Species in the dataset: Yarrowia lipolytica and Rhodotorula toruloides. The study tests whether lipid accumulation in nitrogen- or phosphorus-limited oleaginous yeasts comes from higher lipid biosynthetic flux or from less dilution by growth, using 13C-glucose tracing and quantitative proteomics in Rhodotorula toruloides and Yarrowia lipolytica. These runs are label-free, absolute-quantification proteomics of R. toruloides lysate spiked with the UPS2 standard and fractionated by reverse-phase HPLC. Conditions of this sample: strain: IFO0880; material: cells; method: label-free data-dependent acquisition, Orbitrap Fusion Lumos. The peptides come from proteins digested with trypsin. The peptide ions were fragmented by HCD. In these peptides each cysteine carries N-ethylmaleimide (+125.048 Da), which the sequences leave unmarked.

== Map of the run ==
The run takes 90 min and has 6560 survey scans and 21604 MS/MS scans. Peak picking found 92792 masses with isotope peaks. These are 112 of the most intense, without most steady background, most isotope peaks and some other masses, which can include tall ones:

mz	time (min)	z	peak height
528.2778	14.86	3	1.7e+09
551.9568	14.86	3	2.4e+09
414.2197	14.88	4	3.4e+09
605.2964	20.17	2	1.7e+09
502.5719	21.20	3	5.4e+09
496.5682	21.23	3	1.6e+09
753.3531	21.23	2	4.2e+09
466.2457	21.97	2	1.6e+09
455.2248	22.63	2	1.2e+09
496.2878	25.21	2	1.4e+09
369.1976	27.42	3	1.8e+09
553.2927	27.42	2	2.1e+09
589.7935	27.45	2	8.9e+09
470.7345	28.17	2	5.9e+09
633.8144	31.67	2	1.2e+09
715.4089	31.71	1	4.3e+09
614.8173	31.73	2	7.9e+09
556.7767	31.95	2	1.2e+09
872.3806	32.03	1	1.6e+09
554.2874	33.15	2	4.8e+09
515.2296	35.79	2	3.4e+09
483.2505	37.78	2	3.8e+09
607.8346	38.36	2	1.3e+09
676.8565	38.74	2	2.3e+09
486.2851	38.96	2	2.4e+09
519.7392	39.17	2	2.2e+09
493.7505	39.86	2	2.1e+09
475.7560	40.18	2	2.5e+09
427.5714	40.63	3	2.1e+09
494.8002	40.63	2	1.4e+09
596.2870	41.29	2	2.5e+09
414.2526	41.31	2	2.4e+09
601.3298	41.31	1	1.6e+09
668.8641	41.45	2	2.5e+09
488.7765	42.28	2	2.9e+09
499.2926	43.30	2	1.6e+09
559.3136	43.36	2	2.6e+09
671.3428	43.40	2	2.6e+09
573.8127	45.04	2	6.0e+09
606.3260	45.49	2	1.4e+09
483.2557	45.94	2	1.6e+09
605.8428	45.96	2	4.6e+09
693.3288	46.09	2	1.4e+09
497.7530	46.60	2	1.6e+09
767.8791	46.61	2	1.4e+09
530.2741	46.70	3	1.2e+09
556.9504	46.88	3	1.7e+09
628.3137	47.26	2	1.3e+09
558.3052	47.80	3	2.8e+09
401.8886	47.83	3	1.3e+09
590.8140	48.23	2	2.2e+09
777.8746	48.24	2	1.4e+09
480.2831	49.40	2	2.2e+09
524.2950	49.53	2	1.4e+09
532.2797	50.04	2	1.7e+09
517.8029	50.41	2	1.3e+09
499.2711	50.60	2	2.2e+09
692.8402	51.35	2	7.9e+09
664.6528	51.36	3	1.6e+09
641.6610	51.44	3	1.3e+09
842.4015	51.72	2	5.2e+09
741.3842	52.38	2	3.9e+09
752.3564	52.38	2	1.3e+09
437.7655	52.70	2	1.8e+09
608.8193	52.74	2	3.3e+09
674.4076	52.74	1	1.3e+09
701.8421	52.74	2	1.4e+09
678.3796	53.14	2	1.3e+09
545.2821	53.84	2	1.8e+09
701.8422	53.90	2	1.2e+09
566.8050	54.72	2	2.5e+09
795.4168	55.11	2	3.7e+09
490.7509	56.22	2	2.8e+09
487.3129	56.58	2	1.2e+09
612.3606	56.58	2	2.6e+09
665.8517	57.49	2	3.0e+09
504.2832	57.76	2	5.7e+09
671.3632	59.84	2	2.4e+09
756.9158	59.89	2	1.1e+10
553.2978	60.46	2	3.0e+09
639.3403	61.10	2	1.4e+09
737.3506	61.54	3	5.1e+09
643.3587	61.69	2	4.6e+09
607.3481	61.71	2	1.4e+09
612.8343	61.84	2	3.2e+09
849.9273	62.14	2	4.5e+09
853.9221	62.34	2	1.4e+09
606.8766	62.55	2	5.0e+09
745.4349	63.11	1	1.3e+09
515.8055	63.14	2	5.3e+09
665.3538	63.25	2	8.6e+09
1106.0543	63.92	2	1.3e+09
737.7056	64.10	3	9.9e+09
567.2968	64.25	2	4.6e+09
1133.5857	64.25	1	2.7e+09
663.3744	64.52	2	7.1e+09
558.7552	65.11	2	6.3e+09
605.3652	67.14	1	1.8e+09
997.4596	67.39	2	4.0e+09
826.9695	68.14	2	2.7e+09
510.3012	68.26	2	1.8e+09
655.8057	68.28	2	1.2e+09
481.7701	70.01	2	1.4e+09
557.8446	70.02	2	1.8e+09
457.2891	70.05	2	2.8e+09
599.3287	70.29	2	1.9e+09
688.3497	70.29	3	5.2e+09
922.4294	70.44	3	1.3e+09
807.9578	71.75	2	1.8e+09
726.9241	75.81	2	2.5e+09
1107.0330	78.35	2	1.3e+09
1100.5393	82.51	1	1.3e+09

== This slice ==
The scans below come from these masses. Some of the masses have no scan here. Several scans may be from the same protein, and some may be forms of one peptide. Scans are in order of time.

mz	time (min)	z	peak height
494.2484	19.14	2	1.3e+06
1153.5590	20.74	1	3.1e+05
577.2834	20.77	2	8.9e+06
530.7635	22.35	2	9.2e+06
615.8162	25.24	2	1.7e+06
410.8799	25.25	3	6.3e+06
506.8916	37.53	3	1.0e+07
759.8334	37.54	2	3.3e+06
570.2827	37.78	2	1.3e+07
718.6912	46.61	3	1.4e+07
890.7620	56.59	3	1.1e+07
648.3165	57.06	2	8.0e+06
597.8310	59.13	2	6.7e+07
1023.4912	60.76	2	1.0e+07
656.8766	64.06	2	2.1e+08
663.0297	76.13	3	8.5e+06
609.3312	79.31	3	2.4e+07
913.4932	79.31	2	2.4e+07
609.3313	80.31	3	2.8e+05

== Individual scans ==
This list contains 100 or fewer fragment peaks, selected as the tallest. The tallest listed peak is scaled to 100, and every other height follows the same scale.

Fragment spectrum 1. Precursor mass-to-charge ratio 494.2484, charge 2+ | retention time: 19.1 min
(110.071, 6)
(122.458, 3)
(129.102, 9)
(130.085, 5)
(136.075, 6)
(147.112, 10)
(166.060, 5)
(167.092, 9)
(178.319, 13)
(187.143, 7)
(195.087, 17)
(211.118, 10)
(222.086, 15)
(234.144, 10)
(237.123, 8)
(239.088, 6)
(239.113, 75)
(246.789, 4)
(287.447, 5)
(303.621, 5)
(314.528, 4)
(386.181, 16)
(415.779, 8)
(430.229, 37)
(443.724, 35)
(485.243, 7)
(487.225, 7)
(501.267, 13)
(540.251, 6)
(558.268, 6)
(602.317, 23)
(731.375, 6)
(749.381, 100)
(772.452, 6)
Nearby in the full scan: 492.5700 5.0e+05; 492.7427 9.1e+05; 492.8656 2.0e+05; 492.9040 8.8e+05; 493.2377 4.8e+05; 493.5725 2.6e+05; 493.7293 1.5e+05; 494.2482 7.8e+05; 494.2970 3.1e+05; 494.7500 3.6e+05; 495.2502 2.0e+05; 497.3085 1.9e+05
Annotation: [(147.11, "y1"), (430.23, "y4"), (501.27, "y5"), (602.32, "y6"), (749.38, "y7"), (443.72, "y8++"), (239.11, "b2"), (386.18, "b3"), (487.23, "b4"), (558.27, "b5"), (129.10, "y1-H2O"), (130.09, "y1-NH3"), (731.38, "y7-H2O"), (540.25, "b5-H2O"), (211.12, "a2"), (485.24, "p-H2O++"), (110.07, "imm. H")]
Top hit: THFTAPGEK
Match confidence: almost certain, 99%
Alternative assignments: none in contention
From: DUF2423 domain-containing protein (Rt10032_c09g3776, A0A511KHB0)

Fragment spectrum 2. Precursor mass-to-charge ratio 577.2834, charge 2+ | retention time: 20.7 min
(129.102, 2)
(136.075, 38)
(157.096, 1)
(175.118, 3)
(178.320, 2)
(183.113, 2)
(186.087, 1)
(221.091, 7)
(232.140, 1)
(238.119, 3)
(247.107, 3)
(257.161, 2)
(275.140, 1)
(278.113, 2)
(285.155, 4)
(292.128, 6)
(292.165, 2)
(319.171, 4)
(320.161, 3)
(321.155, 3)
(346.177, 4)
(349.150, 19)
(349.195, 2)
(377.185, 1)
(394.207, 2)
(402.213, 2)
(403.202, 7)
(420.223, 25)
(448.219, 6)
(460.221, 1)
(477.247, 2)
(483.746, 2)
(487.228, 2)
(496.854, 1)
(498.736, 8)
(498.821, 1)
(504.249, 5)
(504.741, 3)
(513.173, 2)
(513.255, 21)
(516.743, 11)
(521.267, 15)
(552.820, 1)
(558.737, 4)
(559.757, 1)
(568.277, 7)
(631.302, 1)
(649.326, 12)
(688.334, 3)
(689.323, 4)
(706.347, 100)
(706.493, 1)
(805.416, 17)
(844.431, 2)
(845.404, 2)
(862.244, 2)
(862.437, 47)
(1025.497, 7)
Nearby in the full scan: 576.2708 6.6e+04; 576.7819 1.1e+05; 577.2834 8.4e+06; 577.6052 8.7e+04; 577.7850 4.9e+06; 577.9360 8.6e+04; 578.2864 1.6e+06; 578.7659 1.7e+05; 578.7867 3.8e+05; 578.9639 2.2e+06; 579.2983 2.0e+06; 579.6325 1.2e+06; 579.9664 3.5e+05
Annotation: [(175.12, "y1"), (232.14, "y2"), (319.17, "y3"), (420.22, "y4"), (521.27, "y5"), (649.33, "y6"), (706.35, "y7"), (805.42, "y8"), (862.44, "y9"), (1025.50, "y10"), (513.26, "y10++"), (292.13, "b3"), (349.15, "b4"), (448.22, "b5"), (402.21, "y4-H2O"), (688.33, "y7-H2O"), (689.32, "y7-NH3"), (394.21, "y8-H2O++"), (844.43, "y9-H2O"), (845.40, "y9-NH3"), (504.74, "y10-NH3++"), (487.23, "b6-H2O"), (321.16, "a4"), (568.28, "p-H2O++"), (129.10, "int. GV-CO"), (157.10, "int. GV"), (186.09, "int. GQ"), (221.09, "int. YG"), (285.16, "int. VGQ"), (320.16, "int. YGV"), (377.19, "int. YGVG"), (136.08, "imm. Y")]
Top hit: GAYGVGQTTSGR
Match confidence: almost certain, 99%
Alternative assignments: none in contention
From: Uncharacterized protein (AAT19DRAFT_15244, A0A2T0A6Q3)

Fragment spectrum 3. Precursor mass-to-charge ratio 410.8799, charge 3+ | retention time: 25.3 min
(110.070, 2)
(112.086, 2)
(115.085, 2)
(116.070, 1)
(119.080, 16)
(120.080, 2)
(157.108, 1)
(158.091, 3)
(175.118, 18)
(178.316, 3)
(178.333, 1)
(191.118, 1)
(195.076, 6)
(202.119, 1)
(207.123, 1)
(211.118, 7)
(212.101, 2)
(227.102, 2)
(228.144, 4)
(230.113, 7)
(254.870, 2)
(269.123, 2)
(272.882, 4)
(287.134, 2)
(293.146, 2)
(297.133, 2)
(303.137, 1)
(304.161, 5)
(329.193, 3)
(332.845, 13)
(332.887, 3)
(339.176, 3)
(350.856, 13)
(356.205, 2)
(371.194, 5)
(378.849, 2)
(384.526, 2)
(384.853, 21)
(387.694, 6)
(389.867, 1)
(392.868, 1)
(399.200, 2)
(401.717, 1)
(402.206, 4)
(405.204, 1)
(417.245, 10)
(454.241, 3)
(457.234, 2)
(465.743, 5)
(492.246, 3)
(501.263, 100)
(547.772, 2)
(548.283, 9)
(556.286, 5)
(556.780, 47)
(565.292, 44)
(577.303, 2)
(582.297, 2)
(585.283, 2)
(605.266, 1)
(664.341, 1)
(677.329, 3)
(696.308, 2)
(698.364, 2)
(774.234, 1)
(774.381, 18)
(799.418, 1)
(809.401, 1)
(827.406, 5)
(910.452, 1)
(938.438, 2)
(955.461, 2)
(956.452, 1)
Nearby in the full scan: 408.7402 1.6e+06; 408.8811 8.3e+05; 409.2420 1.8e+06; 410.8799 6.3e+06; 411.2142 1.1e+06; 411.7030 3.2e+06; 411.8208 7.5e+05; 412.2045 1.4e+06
Annotation: [(175.12, "y1"), (304.16, "y2"), (417.25, "y3"), (548.28, "y4"), (677.33, "y5"), (774.38, "y6"), (387.69, "y6++"), (465.74, "y7++"), (501.26, "y8++"), (565.29, "y9++"), (230.11, "b2"), (157.11, "y1-H2O"), (158.09, "y1-NH3"), (287.13, "y2-NH3"), (457.23, "y7-NH3++"), (556.29, "y9-H2O++"), (556.78, "y9-NH3++"), (212.10, "b2-H2O"), (910.45, "b8-NH3"), (202.12, "a2"), (405.20, "p-NH3+++"), (227.10, "int. PE"), (228.14, "int. AR"), (356.21, "int. QAR"), (454.24, "int. ARPE"), (112.09, "imm. R-NH3")]
Top hit: TQARPEMLER
Match confidence: almost certain, 99%
Alternative assignments: none in contention
From: Uncharacterized protein (FGENESH: predicted gene_11.322, A0A0K3CNC1)

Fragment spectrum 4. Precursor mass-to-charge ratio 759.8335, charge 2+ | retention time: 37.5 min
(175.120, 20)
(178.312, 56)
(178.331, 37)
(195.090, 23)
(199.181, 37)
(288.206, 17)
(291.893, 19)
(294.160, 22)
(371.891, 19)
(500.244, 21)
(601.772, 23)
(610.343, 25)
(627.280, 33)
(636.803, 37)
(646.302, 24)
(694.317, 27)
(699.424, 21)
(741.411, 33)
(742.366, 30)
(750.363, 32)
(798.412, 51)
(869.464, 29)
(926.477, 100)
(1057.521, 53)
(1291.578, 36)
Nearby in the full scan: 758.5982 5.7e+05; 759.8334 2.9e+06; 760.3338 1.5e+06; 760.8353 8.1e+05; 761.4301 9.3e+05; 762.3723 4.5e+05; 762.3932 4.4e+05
Annotation: [(175.12, "y1"), (610.34, "y5"), (798.41, "y7"), (926.48, "y9"), (1057.52, "y10"), (636.80, "y13++"), (694.32, "y14++")]
Top hit: MDGSAMGAGMHGLQR
Match confidence: almost certain, 99%
Alternative assignments: none in contention
From: Uncharacterized protein (AAT19DRAFT_15244, A0A2T0A6Q3)

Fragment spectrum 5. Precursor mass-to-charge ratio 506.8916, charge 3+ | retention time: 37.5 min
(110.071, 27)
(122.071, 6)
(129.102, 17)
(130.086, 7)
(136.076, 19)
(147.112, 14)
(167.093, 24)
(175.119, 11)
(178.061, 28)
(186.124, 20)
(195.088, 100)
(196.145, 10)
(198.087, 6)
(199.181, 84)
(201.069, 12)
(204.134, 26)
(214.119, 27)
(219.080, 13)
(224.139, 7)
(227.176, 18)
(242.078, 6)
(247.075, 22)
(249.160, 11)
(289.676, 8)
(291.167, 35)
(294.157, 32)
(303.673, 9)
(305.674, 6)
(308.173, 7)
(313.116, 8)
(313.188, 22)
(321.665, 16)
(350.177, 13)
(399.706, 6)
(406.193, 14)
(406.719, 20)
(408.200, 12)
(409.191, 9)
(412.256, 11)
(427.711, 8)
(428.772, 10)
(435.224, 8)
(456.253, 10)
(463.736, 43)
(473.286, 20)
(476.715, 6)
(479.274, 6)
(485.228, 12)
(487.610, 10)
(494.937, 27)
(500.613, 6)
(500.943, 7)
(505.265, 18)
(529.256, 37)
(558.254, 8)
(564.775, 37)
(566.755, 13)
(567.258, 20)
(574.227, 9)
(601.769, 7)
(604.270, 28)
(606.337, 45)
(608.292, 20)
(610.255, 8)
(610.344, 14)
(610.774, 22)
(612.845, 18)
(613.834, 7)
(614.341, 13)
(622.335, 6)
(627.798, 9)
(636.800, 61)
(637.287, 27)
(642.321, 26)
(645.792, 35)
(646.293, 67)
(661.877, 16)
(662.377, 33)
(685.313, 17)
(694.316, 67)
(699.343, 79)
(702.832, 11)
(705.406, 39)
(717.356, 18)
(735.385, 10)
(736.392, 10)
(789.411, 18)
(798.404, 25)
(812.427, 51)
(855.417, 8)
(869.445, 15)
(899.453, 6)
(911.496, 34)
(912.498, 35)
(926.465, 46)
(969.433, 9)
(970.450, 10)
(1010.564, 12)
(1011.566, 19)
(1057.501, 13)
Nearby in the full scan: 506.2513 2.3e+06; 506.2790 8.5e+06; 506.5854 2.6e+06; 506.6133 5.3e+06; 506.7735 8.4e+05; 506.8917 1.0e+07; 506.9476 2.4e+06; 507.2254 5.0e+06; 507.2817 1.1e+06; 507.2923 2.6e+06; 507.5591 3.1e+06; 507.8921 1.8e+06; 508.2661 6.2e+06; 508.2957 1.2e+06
Same neutral mass as scan 4, at another charge and at about the same time. Recurring here: that scan's y1, y5, y7, y9, y10, y13++ and y14++.
Annotation: [(175.12, "y1"), (473.29, "y4"), (610.34, "y5"), (305.67, "y5++"), (798.40, "y7"), (399.71, "y7++"), (869.45, "y8"), (435.22, "y8++"), (926.47, "y9"), (463.74, "y9++"), (1057.50, "y10"), (529.26, "y10++"), (564.78, "y11++"), (608.29, "y12++"), (636.80, "y13++"), (694.32, "y14++"), (247.08, "b2"), (456.25, "y4-NH3"), (627.80, "y13-H2O++"), (685.31, "y14-H2O++"), (219.08, "a2"), (308.17, "int. HGL"), (110.07, "imm. H")]
Top hit: MDGSAMGAGMHGLQR
Match confidence: almost certain, 99%
Alternative assignments: none in contention
From: Uncharacterized protein (AAT19DRAFT_15244, A0A2T0A6Q3)
Probable co-eluting peptide: GHVNVVVIGHVDSGK, 3+, precursor 506.28. Ions: y1 147.11, b2 195.09, y2 204.13, y3 291.17, b3 294.16, y4 406.19, b4 408.20, y5 505.27, b6 606.34, y6 642.32, y7 699.34, b7 705.41, y8 812.43, y9 911.50, y10 1010.56

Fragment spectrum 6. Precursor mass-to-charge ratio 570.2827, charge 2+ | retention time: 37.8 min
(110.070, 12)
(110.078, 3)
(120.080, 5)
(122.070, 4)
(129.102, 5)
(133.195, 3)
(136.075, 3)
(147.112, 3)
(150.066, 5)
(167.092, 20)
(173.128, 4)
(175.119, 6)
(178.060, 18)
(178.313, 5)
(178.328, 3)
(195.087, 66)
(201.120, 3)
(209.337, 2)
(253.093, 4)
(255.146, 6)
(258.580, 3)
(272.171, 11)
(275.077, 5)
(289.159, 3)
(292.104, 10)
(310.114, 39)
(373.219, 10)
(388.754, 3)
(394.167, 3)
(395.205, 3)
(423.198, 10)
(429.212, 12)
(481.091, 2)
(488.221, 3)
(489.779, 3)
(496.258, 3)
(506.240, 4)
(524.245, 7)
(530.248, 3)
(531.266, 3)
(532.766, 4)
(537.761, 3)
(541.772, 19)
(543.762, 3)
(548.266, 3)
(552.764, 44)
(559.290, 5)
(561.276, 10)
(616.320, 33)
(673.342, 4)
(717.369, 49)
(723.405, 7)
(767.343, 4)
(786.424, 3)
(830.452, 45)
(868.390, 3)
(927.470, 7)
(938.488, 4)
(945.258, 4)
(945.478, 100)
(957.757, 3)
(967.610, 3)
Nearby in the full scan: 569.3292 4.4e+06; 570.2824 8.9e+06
Annotation: [(175.12, "y1"), (272.17, "y2"), (373.22, "y3"), (616.32, "y5"), (717.37, "y6"), (830.45, "y7"), (945.48, "y8"), (541.77, "y9++"), (195.09, "b2"), (310.11, "b3"), (423.20, "b4"), (524.25, "b5"), (767.34, "b7"), (868.39, "b8"), (255.15, "y2-NH3"), (927.47, "y8-H2O"), (532.77, "y9-H2O++"), (292.10, "b3-H2O"), (506.24, "b5-H2O"), (167.09, "a2"), (395.21, "a4"), (561.28, "p-H2O++"), (253.09, "int. HD"), (110.07, "imm. H")]
Top hit: GHDLTGWTPR
Match confidence: almost certain, 99%
Alternative assignments: none in contention
From: Uncharacterized protein (FGENESH: predicted gene_11.322, A0A0K3CNC1)

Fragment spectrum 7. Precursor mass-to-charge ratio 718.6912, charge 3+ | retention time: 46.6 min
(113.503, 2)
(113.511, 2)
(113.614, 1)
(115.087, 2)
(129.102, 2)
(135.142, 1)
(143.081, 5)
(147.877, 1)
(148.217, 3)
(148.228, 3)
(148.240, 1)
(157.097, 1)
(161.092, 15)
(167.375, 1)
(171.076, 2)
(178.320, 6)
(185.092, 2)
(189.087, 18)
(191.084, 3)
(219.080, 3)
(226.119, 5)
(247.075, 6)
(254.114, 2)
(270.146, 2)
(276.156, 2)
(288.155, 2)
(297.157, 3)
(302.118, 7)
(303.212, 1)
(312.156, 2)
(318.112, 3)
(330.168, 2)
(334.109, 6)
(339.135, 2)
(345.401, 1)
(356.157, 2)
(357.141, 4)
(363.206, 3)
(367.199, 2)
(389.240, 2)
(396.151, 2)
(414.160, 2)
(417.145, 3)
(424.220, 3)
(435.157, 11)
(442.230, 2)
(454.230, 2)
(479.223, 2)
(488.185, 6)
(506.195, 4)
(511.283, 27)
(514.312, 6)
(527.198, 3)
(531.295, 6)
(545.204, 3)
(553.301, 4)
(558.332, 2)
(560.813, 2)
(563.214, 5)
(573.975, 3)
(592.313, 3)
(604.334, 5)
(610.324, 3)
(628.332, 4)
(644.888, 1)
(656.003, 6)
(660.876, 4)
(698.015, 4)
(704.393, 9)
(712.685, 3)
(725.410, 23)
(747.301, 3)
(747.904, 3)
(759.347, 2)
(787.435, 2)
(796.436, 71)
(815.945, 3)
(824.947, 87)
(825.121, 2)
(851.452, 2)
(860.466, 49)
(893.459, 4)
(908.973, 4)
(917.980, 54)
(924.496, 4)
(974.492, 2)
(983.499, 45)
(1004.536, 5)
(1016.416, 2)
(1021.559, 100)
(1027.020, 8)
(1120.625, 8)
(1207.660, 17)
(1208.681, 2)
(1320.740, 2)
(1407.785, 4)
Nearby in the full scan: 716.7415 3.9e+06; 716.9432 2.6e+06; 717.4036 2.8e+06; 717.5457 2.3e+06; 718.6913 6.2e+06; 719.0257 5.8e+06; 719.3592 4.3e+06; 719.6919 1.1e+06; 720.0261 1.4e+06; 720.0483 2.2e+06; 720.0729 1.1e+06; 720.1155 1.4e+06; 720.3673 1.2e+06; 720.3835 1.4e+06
Annotation: [(303.21, "y2"), (514.31, "y4"), (725.41, "y6"), (363.21, "y6++"), (924.50, "y8"), (1021.56, "y9"), (511.28, "y9++"), (1120.63, "y10"), (560.81, "y10++"), (1207.66, "y11"), (604.33, "y11++"), (1320.74, "y12"), (660.88, "y12++"), (1407.79, "y13"), (704.39, "y13++"), (747.90, "y14++"), (824.95, "y16++"), (860.47, "y17++"), (917.98, "y18++"), (983.50, "y19++"), (656.00, "y19+++"), (1027.02, "y20++"), (189.09, "b2"), (435.16, "b4"), (506.20, "b5"), (563.21, "b6"), (747.30, "b8"), (129.10, "y1-H2O"), (1004.54, "y9-NH3"), (787.44, "y15-H2O++"), (815.95, "y16-H2O++"), (851.45, "y17-H2O++"), (908.97, "y18-H2O++"), (974.49, "y19-H2O++"), (171.08, "b2-H2O"), (302.12, "b3-H2O"), (417.15, "b4-H2O"), (488.19, "b5-H2O"), (545.20, "b6-H2O"), (161.09, "a2"), (712.69, "p-H2O+++"), (157.10, "int. PS-CO"), (185.09, "int. PS"), (191.08, "int. SM-CO"), (219.08, "int. SM"), (226.12, "int. PQ"), (247.08, "int. MD"), (270.15, "int. SSL-H2O"), (288.16, "int. SSL"), (297.16, "int. PQA"), (318.11, "int. MDA"), (334.11, "int. SMD")]
Top hit: TSMDAGPSSLSVPQAPNPNRK
Match confidence: almost certain, 99%
Alternative assignments: none in contention
From: Uncharacterized protein (AAT19DRAFT_15244, A0A2T0A6Q3)

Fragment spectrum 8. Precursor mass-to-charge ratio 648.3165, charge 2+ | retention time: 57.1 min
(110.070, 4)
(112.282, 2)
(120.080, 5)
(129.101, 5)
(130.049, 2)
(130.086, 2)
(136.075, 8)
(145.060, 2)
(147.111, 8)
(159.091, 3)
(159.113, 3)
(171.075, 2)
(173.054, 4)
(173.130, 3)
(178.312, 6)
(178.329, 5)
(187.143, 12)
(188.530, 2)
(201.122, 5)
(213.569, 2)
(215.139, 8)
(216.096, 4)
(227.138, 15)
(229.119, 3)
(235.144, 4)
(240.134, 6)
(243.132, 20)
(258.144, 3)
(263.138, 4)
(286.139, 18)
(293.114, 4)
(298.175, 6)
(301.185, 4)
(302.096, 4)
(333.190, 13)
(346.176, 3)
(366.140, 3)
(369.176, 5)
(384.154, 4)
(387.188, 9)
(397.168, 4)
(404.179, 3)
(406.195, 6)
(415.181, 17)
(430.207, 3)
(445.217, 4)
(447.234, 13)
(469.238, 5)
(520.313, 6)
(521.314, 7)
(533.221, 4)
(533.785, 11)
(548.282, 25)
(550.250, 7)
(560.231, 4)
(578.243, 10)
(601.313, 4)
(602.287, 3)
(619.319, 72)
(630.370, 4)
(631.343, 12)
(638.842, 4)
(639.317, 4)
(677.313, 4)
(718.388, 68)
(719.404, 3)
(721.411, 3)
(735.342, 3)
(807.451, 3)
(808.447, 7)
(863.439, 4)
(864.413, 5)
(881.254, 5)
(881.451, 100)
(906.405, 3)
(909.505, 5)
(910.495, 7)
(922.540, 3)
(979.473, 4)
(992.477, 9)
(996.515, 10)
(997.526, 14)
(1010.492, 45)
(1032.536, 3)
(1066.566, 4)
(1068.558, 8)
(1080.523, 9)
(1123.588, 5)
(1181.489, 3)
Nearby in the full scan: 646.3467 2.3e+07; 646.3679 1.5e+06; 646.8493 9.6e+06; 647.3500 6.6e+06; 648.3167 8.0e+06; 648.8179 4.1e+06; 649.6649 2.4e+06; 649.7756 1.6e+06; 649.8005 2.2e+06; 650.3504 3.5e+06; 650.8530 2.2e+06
Annotation: [(147.11, "y1"), (333.19, "y2"), (447.23, "y3"), (548.28, "y4"), (619.32, "y5"), (718.39, "y6"), (881.45, "y7"), (1010.49, "y8"), (173.05, "b2"), (286.14, "b3"), (415.18, "b4"), (578.24, "b5"), (677.31, "b6"), (129.10, "y1-H2O"), (130.09, "y1-NH3"), (430.21, "y3-NH3"), (601.31, "y5-H2O"), (602.29, "y5-NH3"), (863.44, "y7-H2O"), (992.48, "y8-H2O"), (397.17, "b4-H2O"), (560.23, "b5-H2O"), (145.06, "a2"), (258.14, "a3"), (387.19, "a4"), (550.25, "a5"), (639.32, "p-H2O++"), (201.12, "int. DL-CO"), (215.14, "int. LE-CO"), (216.10, "int. TN"), (229.12, "int. DL"), (235.14, "int. YV-CO"), (243.13, "int. LE"), (263.14, "int. YV"), (293.11, "int. EY"), (406.20, "int. LEY"), (136.08, "imm. Y"), (159.09, "imm. W")]
Top hit: GDLEYVATNWK
Match confidence: almost certain, 99%
Alternative assignments: none in contention
From: glucan 1,4-alpha-glucosidase (AAT19DRAFT_14743, A0A2T0A8P9)

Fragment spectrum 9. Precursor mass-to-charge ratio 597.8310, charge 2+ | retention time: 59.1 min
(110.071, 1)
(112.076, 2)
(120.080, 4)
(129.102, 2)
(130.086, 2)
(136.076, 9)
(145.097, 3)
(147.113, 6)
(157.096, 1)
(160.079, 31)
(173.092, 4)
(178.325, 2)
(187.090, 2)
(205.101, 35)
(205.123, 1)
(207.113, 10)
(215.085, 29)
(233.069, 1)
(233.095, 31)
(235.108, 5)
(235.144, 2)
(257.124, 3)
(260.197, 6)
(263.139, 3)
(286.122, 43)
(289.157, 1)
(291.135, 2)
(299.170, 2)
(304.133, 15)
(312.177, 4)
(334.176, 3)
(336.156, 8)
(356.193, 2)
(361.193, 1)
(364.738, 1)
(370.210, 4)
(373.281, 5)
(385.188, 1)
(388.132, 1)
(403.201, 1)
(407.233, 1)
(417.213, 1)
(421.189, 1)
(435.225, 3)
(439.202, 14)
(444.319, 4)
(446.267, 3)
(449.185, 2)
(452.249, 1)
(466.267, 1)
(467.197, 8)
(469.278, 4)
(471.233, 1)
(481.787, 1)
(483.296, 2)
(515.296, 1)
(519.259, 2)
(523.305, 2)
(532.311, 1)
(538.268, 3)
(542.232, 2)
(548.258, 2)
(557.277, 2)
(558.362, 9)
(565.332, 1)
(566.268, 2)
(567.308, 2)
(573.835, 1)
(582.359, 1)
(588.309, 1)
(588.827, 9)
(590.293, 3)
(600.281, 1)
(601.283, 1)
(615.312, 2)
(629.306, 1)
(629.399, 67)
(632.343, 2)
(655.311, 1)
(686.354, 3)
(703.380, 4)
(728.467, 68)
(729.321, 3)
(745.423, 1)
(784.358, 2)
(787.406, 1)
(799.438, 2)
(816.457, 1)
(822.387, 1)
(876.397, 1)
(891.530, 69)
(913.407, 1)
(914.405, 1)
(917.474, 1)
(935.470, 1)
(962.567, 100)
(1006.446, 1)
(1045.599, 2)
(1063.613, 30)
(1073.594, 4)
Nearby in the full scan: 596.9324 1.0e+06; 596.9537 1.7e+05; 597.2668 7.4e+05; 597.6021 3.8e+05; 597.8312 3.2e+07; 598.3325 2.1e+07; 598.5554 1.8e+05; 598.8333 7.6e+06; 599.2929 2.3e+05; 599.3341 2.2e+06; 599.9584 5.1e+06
Annotation: [(147.11, "y1"), (260.20, "y2"), (373.28, "y3"), (444.32, "y4"), (558.36, "y5"), (629.40, "y6"), (728.47, "y7"), (364.74, "y7++"), (891.53, "y8"), (446.27, "y8++"), (962.57, "y9"), (481.79, "y9++"), (1063.61, "y10"), (532.31, "y10++"), (233.10, "b2"), (304.13, "b3"), (467.20, "b4"), (566.27, "b5"), (822.39, "b8"), (935.47, "b9"), (129.10, "y1-H2O"), (130.09, "y1-NH3"), (1045.60, "y10-H2O"), (523.31, "y10-H2O++"), (215.09, "b2-H2O"), (286.12, "b3-H2O"), (449.19, "b4-H2O"), (548.26, "b5-H2O"), (205.10, "a2"), (439.20, "a4"), (538.27, "a5"), (588.83, "p-H2O++"), (145.10, "int. TA-CO"), (173.09, "int. TA"), (207.11, "int. AY-CO"), (235.11, "int. AY"), (235.14, "int. YV-CO"), (257.12, "int. ANA"), (263.14, "int. YV"), (299.17, "int. NAL"), (334.18, "int. AYV"), (336.16, "int. TAY"), (356.19, "int. VANA"), (370.21, "int. ANAL"), (435.23, "int. TAYV"), (136.08, "imm. Y")]
Top hit: MTAYVANALIK
Match confidence: almost certain, 99%
Alternative assignments: none in contention
From: BY PROTMAP: gi|472582581|gb|EMS20259.1| pentatricopeptide repeat protein [Rhodosporidium toruloides NP11] (FGENESH: predicted gene_5.372, A0A0K3CIC4)

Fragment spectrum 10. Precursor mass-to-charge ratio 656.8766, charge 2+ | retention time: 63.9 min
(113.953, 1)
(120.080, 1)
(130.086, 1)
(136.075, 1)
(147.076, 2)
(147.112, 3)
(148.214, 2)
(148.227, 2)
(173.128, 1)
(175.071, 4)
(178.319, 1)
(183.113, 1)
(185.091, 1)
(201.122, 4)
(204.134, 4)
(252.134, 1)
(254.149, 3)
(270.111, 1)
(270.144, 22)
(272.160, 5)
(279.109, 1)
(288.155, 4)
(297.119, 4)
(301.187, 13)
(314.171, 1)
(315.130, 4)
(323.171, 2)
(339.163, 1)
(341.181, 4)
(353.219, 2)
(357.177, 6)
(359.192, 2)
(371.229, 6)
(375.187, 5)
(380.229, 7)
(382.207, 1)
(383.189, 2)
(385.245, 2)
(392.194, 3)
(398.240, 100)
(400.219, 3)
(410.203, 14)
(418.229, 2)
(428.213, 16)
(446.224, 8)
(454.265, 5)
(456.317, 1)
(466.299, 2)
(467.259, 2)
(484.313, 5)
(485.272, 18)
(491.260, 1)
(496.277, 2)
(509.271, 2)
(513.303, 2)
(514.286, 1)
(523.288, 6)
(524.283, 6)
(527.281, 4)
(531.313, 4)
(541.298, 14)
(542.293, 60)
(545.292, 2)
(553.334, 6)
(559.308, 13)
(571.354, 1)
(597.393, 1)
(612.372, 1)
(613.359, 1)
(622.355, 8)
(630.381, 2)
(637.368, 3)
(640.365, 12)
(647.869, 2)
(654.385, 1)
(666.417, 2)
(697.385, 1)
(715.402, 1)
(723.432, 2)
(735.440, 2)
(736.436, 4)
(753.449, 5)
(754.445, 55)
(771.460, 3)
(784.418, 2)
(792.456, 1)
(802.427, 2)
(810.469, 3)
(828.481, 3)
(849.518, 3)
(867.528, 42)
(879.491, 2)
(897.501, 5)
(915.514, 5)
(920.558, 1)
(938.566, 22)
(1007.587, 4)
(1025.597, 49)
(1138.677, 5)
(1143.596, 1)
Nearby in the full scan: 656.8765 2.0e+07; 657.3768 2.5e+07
Annotation: [(147.11, "y1"), (204.13, "y2"), (301.19, "y3"), (398.24, "y4"), (485.27, "y5"), (542.29, "y6"), (754.45, "y8"), (867.53, "y9"), (938.57, "y10"), (1025.60, "y11"), (513.30, "y11++"), (1138.68, "y12"), (613.36, "y13++"), (175.07, "b2"), (288.16, "b3"), (375.19, "b4"), (446.22, "b5"), (559.31, "b6"), (771.46, "b8"), (828.48, "b9"), (915.51, "b10"), (130.09, "y1-NH3"), (380.23, "y4-H2O"), (467.26, "y5-H2O"), (524.28, "y6-H2O"), (637.37, "y7-H2O"), (736.44, "y8-H2O"), (849.52, "y9-H2O"), (920.56, "y10-H2O"), (1007.59, "y11-H2O"), (270.14, "b3-H2O"), (357.18, "b4-H2O"), (428.21, "b5-H2O"), (541.30, "b6-H2O"), (640.37, "b7-H2O"), (753.45, "b8-H2O"), (810.47, "b9-H2O"), (897.50, "b10-H2O"), (147.08, "a2"), (418.23, "a5"), (531.31, "a6"), (647.87, "p-H2O++"), (173.13, "int. SI-CO"), (183.11, "int. SI-H2O"), (185.09, "int. SP"), (201.12, "int. SI"), (252.13, "int. PPG"), (254.15, "int. ISA-H2O"), (272.16, "int. ISA"), (339.16, "int. GSPP"), (359.19, "int. SISA"), (371.23, "int. SALV"), (385.25, "int. ISAL")]
Top hit: SSISALVLGSPPGK
Match confidence: almost certain, 99%
Alternative assignments: none in contention
From: Pre-rRNA-processing protein PNO1 (FGENESH: predicted gene_6.240, A0A0K3CFV9)

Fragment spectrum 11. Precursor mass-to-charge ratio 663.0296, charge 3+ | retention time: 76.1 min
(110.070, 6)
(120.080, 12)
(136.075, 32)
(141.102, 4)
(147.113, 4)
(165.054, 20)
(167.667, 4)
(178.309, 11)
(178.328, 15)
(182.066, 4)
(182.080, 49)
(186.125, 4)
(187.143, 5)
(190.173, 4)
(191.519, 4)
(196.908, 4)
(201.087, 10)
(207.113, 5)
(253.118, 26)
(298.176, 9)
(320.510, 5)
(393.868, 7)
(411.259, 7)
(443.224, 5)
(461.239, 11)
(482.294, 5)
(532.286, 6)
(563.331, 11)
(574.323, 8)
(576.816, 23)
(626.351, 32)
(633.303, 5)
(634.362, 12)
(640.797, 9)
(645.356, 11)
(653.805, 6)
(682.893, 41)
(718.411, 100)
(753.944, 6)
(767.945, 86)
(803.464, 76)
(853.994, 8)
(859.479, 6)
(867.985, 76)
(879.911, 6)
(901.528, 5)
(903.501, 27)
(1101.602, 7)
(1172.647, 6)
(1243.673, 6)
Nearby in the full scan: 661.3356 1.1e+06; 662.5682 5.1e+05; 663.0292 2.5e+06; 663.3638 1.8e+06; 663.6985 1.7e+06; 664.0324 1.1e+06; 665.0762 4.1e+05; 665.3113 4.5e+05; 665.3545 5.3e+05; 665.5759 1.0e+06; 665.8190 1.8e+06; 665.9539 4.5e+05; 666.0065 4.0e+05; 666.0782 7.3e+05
Annotation: [(182.08, "y1"), (253.12, "y2"), (563.33, "b5"), (634.36, "b6"), (901.53, "b9"), (576.82, "b11++"), (626.35, "b12++"), (682.89, "b13++"), (718.41, "b14++"), (767.95, "b15++"), (803.46, "b16++"), (867.99, "b17++"), (903.50, "b18++"), (859.48, "b17-NH3++"), (186.13, "a2"), (201.09, "int. AE"), (110.07, "imm. H"), (136.08, "imm. Y")]
Top hit: NVVHLAPVANHVLAVAEAY
Match confidence: almost certain, 99%
Alternative assignments: none in contention
From: BY PROTMAP: gi|472582581|gb|EMS20259.1| pentatricopeptide repeat protein [Rhodosporidium toruloides NP11] (FGENESH: predicted gene_5.372, A0A0K3CIC4)

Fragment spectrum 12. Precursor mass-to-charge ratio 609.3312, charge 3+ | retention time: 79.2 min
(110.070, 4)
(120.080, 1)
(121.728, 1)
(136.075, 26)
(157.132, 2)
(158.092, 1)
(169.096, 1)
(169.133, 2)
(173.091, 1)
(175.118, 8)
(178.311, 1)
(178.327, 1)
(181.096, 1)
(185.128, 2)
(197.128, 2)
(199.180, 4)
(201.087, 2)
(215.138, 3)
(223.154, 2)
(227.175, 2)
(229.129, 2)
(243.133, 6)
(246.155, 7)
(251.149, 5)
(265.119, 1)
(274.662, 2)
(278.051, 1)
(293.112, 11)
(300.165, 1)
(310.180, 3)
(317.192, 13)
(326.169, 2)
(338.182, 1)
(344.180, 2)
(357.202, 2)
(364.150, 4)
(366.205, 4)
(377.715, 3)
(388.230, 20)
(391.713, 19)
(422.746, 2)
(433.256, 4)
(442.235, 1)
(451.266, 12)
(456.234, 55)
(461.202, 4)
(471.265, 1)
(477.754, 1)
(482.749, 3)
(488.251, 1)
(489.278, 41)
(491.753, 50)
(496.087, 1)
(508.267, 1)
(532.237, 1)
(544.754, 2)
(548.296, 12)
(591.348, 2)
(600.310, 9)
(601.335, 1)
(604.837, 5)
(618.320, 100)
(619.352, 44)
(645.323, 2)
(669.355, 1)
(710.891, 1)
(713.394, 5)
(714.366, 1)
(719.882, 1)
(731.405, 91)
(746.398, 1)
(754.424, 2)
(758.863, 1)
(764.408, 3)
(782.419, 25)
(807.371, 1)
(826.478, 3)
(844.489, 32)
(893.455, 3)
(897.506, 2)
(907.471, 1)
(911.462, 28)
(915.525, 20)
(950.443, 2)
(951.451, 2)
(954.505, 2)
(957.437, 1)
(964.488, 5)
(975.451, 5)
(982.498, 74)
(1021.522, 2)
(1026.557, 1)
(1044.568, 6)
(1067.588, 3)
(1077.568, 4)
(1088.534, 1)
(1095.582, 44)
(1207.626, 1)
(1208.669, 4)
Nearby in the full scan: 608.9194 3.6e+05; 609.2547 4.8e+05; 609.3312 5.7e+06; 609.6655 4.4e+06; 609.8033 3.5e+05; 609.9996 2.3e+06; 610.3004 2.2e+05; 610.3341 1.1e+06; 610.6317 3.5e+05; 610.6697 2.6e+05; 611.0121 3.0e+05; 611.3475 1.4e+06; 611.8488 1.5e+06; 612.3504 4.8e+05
Annotation: [(175.12, "y1"), (246.16, "y2"), (317.19, "y3"), (388.23, "y4"), (489.28, "y5"), (618.32, "y6"), (731.41, "y7"), (366.21, "y7++"), (844.49, "y8"), (422.75, "y8++"), (915.53, "y9"), (1044.57, "y10"), (1207.63, "y11"), (251.15, "b2"), (338.18, "b3"), (451.27, "b4"), (274.66, "b5++"), (619.35, "b6"), (310.18, "b6++"), (782.42, "b7"), (391.71, "b7++"), (911.46, "b8"), (456.23, "b8++"), (982.50, "b9"), (491.75, "b9++"), (1095.58, "b10"), (548.30, "b10++"), (1208.67, "b11"), (604.84, "b11++"), (669.36, "b12++"), (719.88, "b13++"), (158.09, "y1-NH3"), (229.13, "y2-NH3"), (300.17, "y3-NH3"), (471.27, "y5-H2O"), (600.31, "y6-H2O"), (713.39, "y7-H2O"), (357.20, "y7-H2O++"), (826.48, "y8-H2O"), (897.51, "y9-H2O"), (1026.56, "y10-H2O"), (433.26, "b4-H2O"), (764.41, "b7-H2O"), (893.46, "b8-H2O"), (964.49, "b9-H2O"), (482.75, "b9-H2O++"), (1077.57, "b10-H2O"), (746.40, "b14-H2O++"), (223.15, "a2"), (754.42, "a7"), (954.51, "a9"), (1067.59, "a10"), (157.13, "int. AL-CO"), (169.10, "int. PA"), (173.09, "int. TA"), (185.13, "int. AL"), (199.18, "int. LI-CO"), (201.09, "int. EA"), (215.14, "int. IE-CO"), (227.18, "int. LI"), (243.13, "int. IE"), (265.12, "int. YE-CO"), (293.11, "int. YE"), (326.17, "int. IET-H2O"), (344.18, "int. IET"), (364.15, "int. AYE"), (461.20, "int. PAYE"), (532.24, "int. PAYEA"), (645.32, "int. PAYEAL"), (110.07, "imm. H"), (136.08, "imm. Y")]
Top hit: HLSLPAYEALIETAAAR
Match confidence: almost certain, 99%
Alternative assignments: none in contention
From: BY PROTMAP: gi|472582581|gb|EMS20259.1| pentatricopeptide repeat protein [Rhodosporidium toruloides NP11] (FGENESH: predicted gene_5.372, A0A0K3CIC4)

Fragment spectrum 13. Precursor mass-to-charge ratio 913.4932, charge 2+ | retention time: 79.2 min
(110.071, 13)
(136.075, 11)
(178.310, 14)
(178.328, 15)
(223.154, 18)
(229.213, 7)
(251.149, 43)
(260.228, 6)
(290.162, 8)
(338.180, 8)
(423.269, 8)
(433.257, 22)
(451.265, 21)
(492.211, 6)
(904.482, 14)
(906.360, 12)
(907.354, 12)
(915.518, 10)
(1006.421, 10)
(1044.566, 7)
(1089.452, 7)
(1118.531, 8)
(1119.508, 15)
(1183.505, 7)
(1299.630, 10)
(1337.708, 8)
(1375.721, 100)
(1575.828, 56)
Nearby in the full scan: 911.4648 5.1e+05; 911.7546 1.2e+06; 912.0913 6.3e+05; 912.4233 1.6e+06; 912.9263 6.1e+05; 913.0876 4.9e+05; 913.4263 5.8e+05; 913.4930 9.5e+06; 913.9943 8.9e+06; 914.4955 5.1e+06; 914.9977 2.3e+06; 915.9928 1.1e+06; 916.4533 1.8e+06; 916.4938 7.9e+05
Same neutral mass as scan 12, in a different charge state and at about the same time. The peaks in common include that scan's b2, b3, b4, y9 and y10.
Annotation: [(915.52, "y9"), (1044.57, "y10"), (1375.72, "y13"), (1575.83, "y15"), (251.15, "b2"), (338.18, "b3"), (451.27, "b4"), (1337.71, "b12"), (433.26, "b4-H2O"), (223.15, "a2"), (423.27, "a4"), (904.48, "p-H2O++"), (110.07, "imm. H"), (136.08, "imm. Y")]
Top hit: HLSLPAYEALIETAAAR
Match confidence: highly likely, 90%
Alternative assignments: none in contention
From: BY PROTMAP: gi|472582581|gb|EMS20259.1| pentatricopeptide repeat protein [Rhodosporidium toruloides NP11] (FGENESH: predicted gene_5.372, A0A0K3CIC4)

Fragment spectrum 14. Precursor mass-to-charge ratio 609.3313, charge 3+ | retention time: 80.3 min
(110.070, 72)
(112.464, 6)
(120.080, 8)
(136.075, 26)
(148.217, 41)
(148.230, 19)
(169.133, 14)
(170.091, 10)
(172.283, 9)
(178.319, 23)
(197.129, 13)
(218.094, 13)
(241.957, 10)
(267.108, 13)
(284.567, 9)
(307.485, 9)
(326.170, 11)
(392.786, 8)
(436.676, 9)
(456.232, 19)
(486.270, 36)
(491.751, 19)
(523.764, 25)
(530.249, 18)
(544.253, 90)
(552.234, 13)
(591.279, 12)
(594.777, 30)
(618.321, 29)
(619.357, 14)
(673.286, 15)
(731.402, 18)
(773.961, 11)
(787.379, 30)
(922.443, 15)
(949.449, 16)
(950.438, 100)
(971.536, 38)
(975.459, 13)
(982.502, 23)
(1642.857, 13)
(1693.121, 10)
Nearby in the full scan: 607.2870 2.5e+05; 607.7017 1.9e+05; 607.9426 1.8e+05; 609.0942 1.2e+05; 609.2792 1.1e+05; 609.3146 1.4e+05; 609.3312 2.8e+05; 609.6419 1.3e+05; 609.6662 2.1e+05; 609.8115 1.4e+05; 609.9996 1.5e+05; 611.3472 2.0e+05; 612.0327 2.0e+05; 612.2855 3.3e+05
The same precursor as scan 12. The peaks in common include that scan's b6, b8++, b9, b9++, y6 and y7.
Annotation: [(618.32, "y6"), (731.40, "y7"), (619.36, "b6"), (456.23, "b8++"), (982.50, "b9"), (491.75, "b9++"), (110.07, "imm. H"), (136.08, "imm. Y")]
Top hit: HLSLPAYEALIETAAAR
Match confidence: highly likely, 90%
Alternative assignments: none in contention
From: BY PROTMAP: gi|472582581|gb|EMS20259.1| pentatricopeptide repeat protein [Rhodosporidium toruloides NP11] (FGENESH: predicted gene_5.372, A0A0K3CIC4)

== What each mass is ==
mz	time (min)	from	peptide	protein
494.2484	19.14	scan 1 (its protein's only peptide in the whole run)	THFTAPGEK	DUF2423 domain-containing protein (A0A511KHB0) (rests on one peptide)
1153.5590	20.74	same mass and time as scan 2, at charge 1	GAYGVGQTTSGR	Uncharacterized protein (A0A2T0A6Q3)
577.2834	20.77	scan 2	GAYGVGQTTSGR	Uncharacterized protein (A0A2T0A6Q3)
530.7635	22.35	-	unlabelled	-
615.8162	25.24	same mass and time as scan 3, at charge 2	TQARPEMLER	Uncharacterized protein (A0A0K3CNC1)
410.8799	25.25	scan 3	TQARPEMLER	Uncharacterized protein (A0A0K3CNC1)
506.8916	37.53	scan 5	MDGSAMGAGMHGLQR	Uncharacterized protein (A0A2T0A6Q3)
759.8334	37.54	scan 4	MDGSAMGAGMHGLQR	Uncharacterized protein (A0A2T0A6Q3)
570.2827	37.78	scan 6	GHDLTGWTPR	Uncharacterized protein (A0A0K3CNC1)
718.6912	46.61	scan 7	TSMDAGPSSLSVPQAPNPNRK	Uncharacterized protein (A0A2T0A6Q3)
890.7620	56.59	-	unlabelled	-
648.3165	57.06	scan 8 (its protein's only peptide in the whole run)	GDLEYVATNWK	glucan 1,4-alpha-glucosidase (A0A2T0A8P9) (rests on one peptide)
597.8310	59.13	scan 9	MTAYVANALIK	BY PROTMAP: gi|472582581|gb|EMS20259.1| pentatricopeptide repeat protein [Rhodosporidium toruloides NP11] (A0A0K3CIC4)
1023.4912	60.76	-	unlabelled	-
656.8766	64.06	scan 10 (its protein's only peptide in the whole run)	SSISALVLGSPPGK	Pre-rRNA-processing protein PNO1 (A0A0K3CFV9) (rests on one peptide)
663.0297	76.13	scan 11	NVVHLAPVANHVLAVAEAY	BY PROTMAP: gi|472582581|gb|EMS20259.1| pentatricopeptide repeat protein [Rhodosporidium toruloides NP11] (A0A0K3CIC4)
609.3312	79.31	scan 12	HLSLPAYEALIETAAAR	BY PROTMAP: gi|472582581|gb|EMS20259.1| pentatricopeptide repeat protein [Rhodosporidium toruloides NP11] (A0A0K3CIC4)
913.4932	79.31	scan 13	HLSLPAYEALIETAAAR	BY PROTMAP: gi|472582581|gb|EMS20259.1| pentatricopeptide repeat protein [Rhodosporidium toruloides NP11] (A0A0K3CIC4)
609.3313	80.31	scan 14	HLSLPAYEALIETAAAR	BY PROTMAP: gi|472582581|gb|EMS20259.1| pentatricopeptide repeat protein [Rhodosporidium toruloides NP11] (A0A0K3CIC4)

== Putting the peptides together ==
- Scans 2, 4, 5 and 7: 3 peptides of Uncharacterized protein (AAT19DRAFT_15244, A0A2T0A6Q3). These scans cover residues 118-129, 263-283 and 406-420 of its 448 residues.
- Scans 3 and 6: 2 peptides of Uncharacterized protein (FGENESH: predicted gene_11.322, A0A0K3CNC1). These scans cover residues 537-546 and 801-810 of its 1048 residues.
- Scans 9, 11, 12, 13 and 14: 3 peptides of BY PROTMAP: gi|472582581|gb|EMS20259.1| pentatricopeptide repeat protein [Rhodosporidium toruloides NP11] (FGENESH: predicted gene_5.372, A0A0K3CIC4). These scans cover residues 569-585, 959-977 and 1533-1543 of its 1658 residues.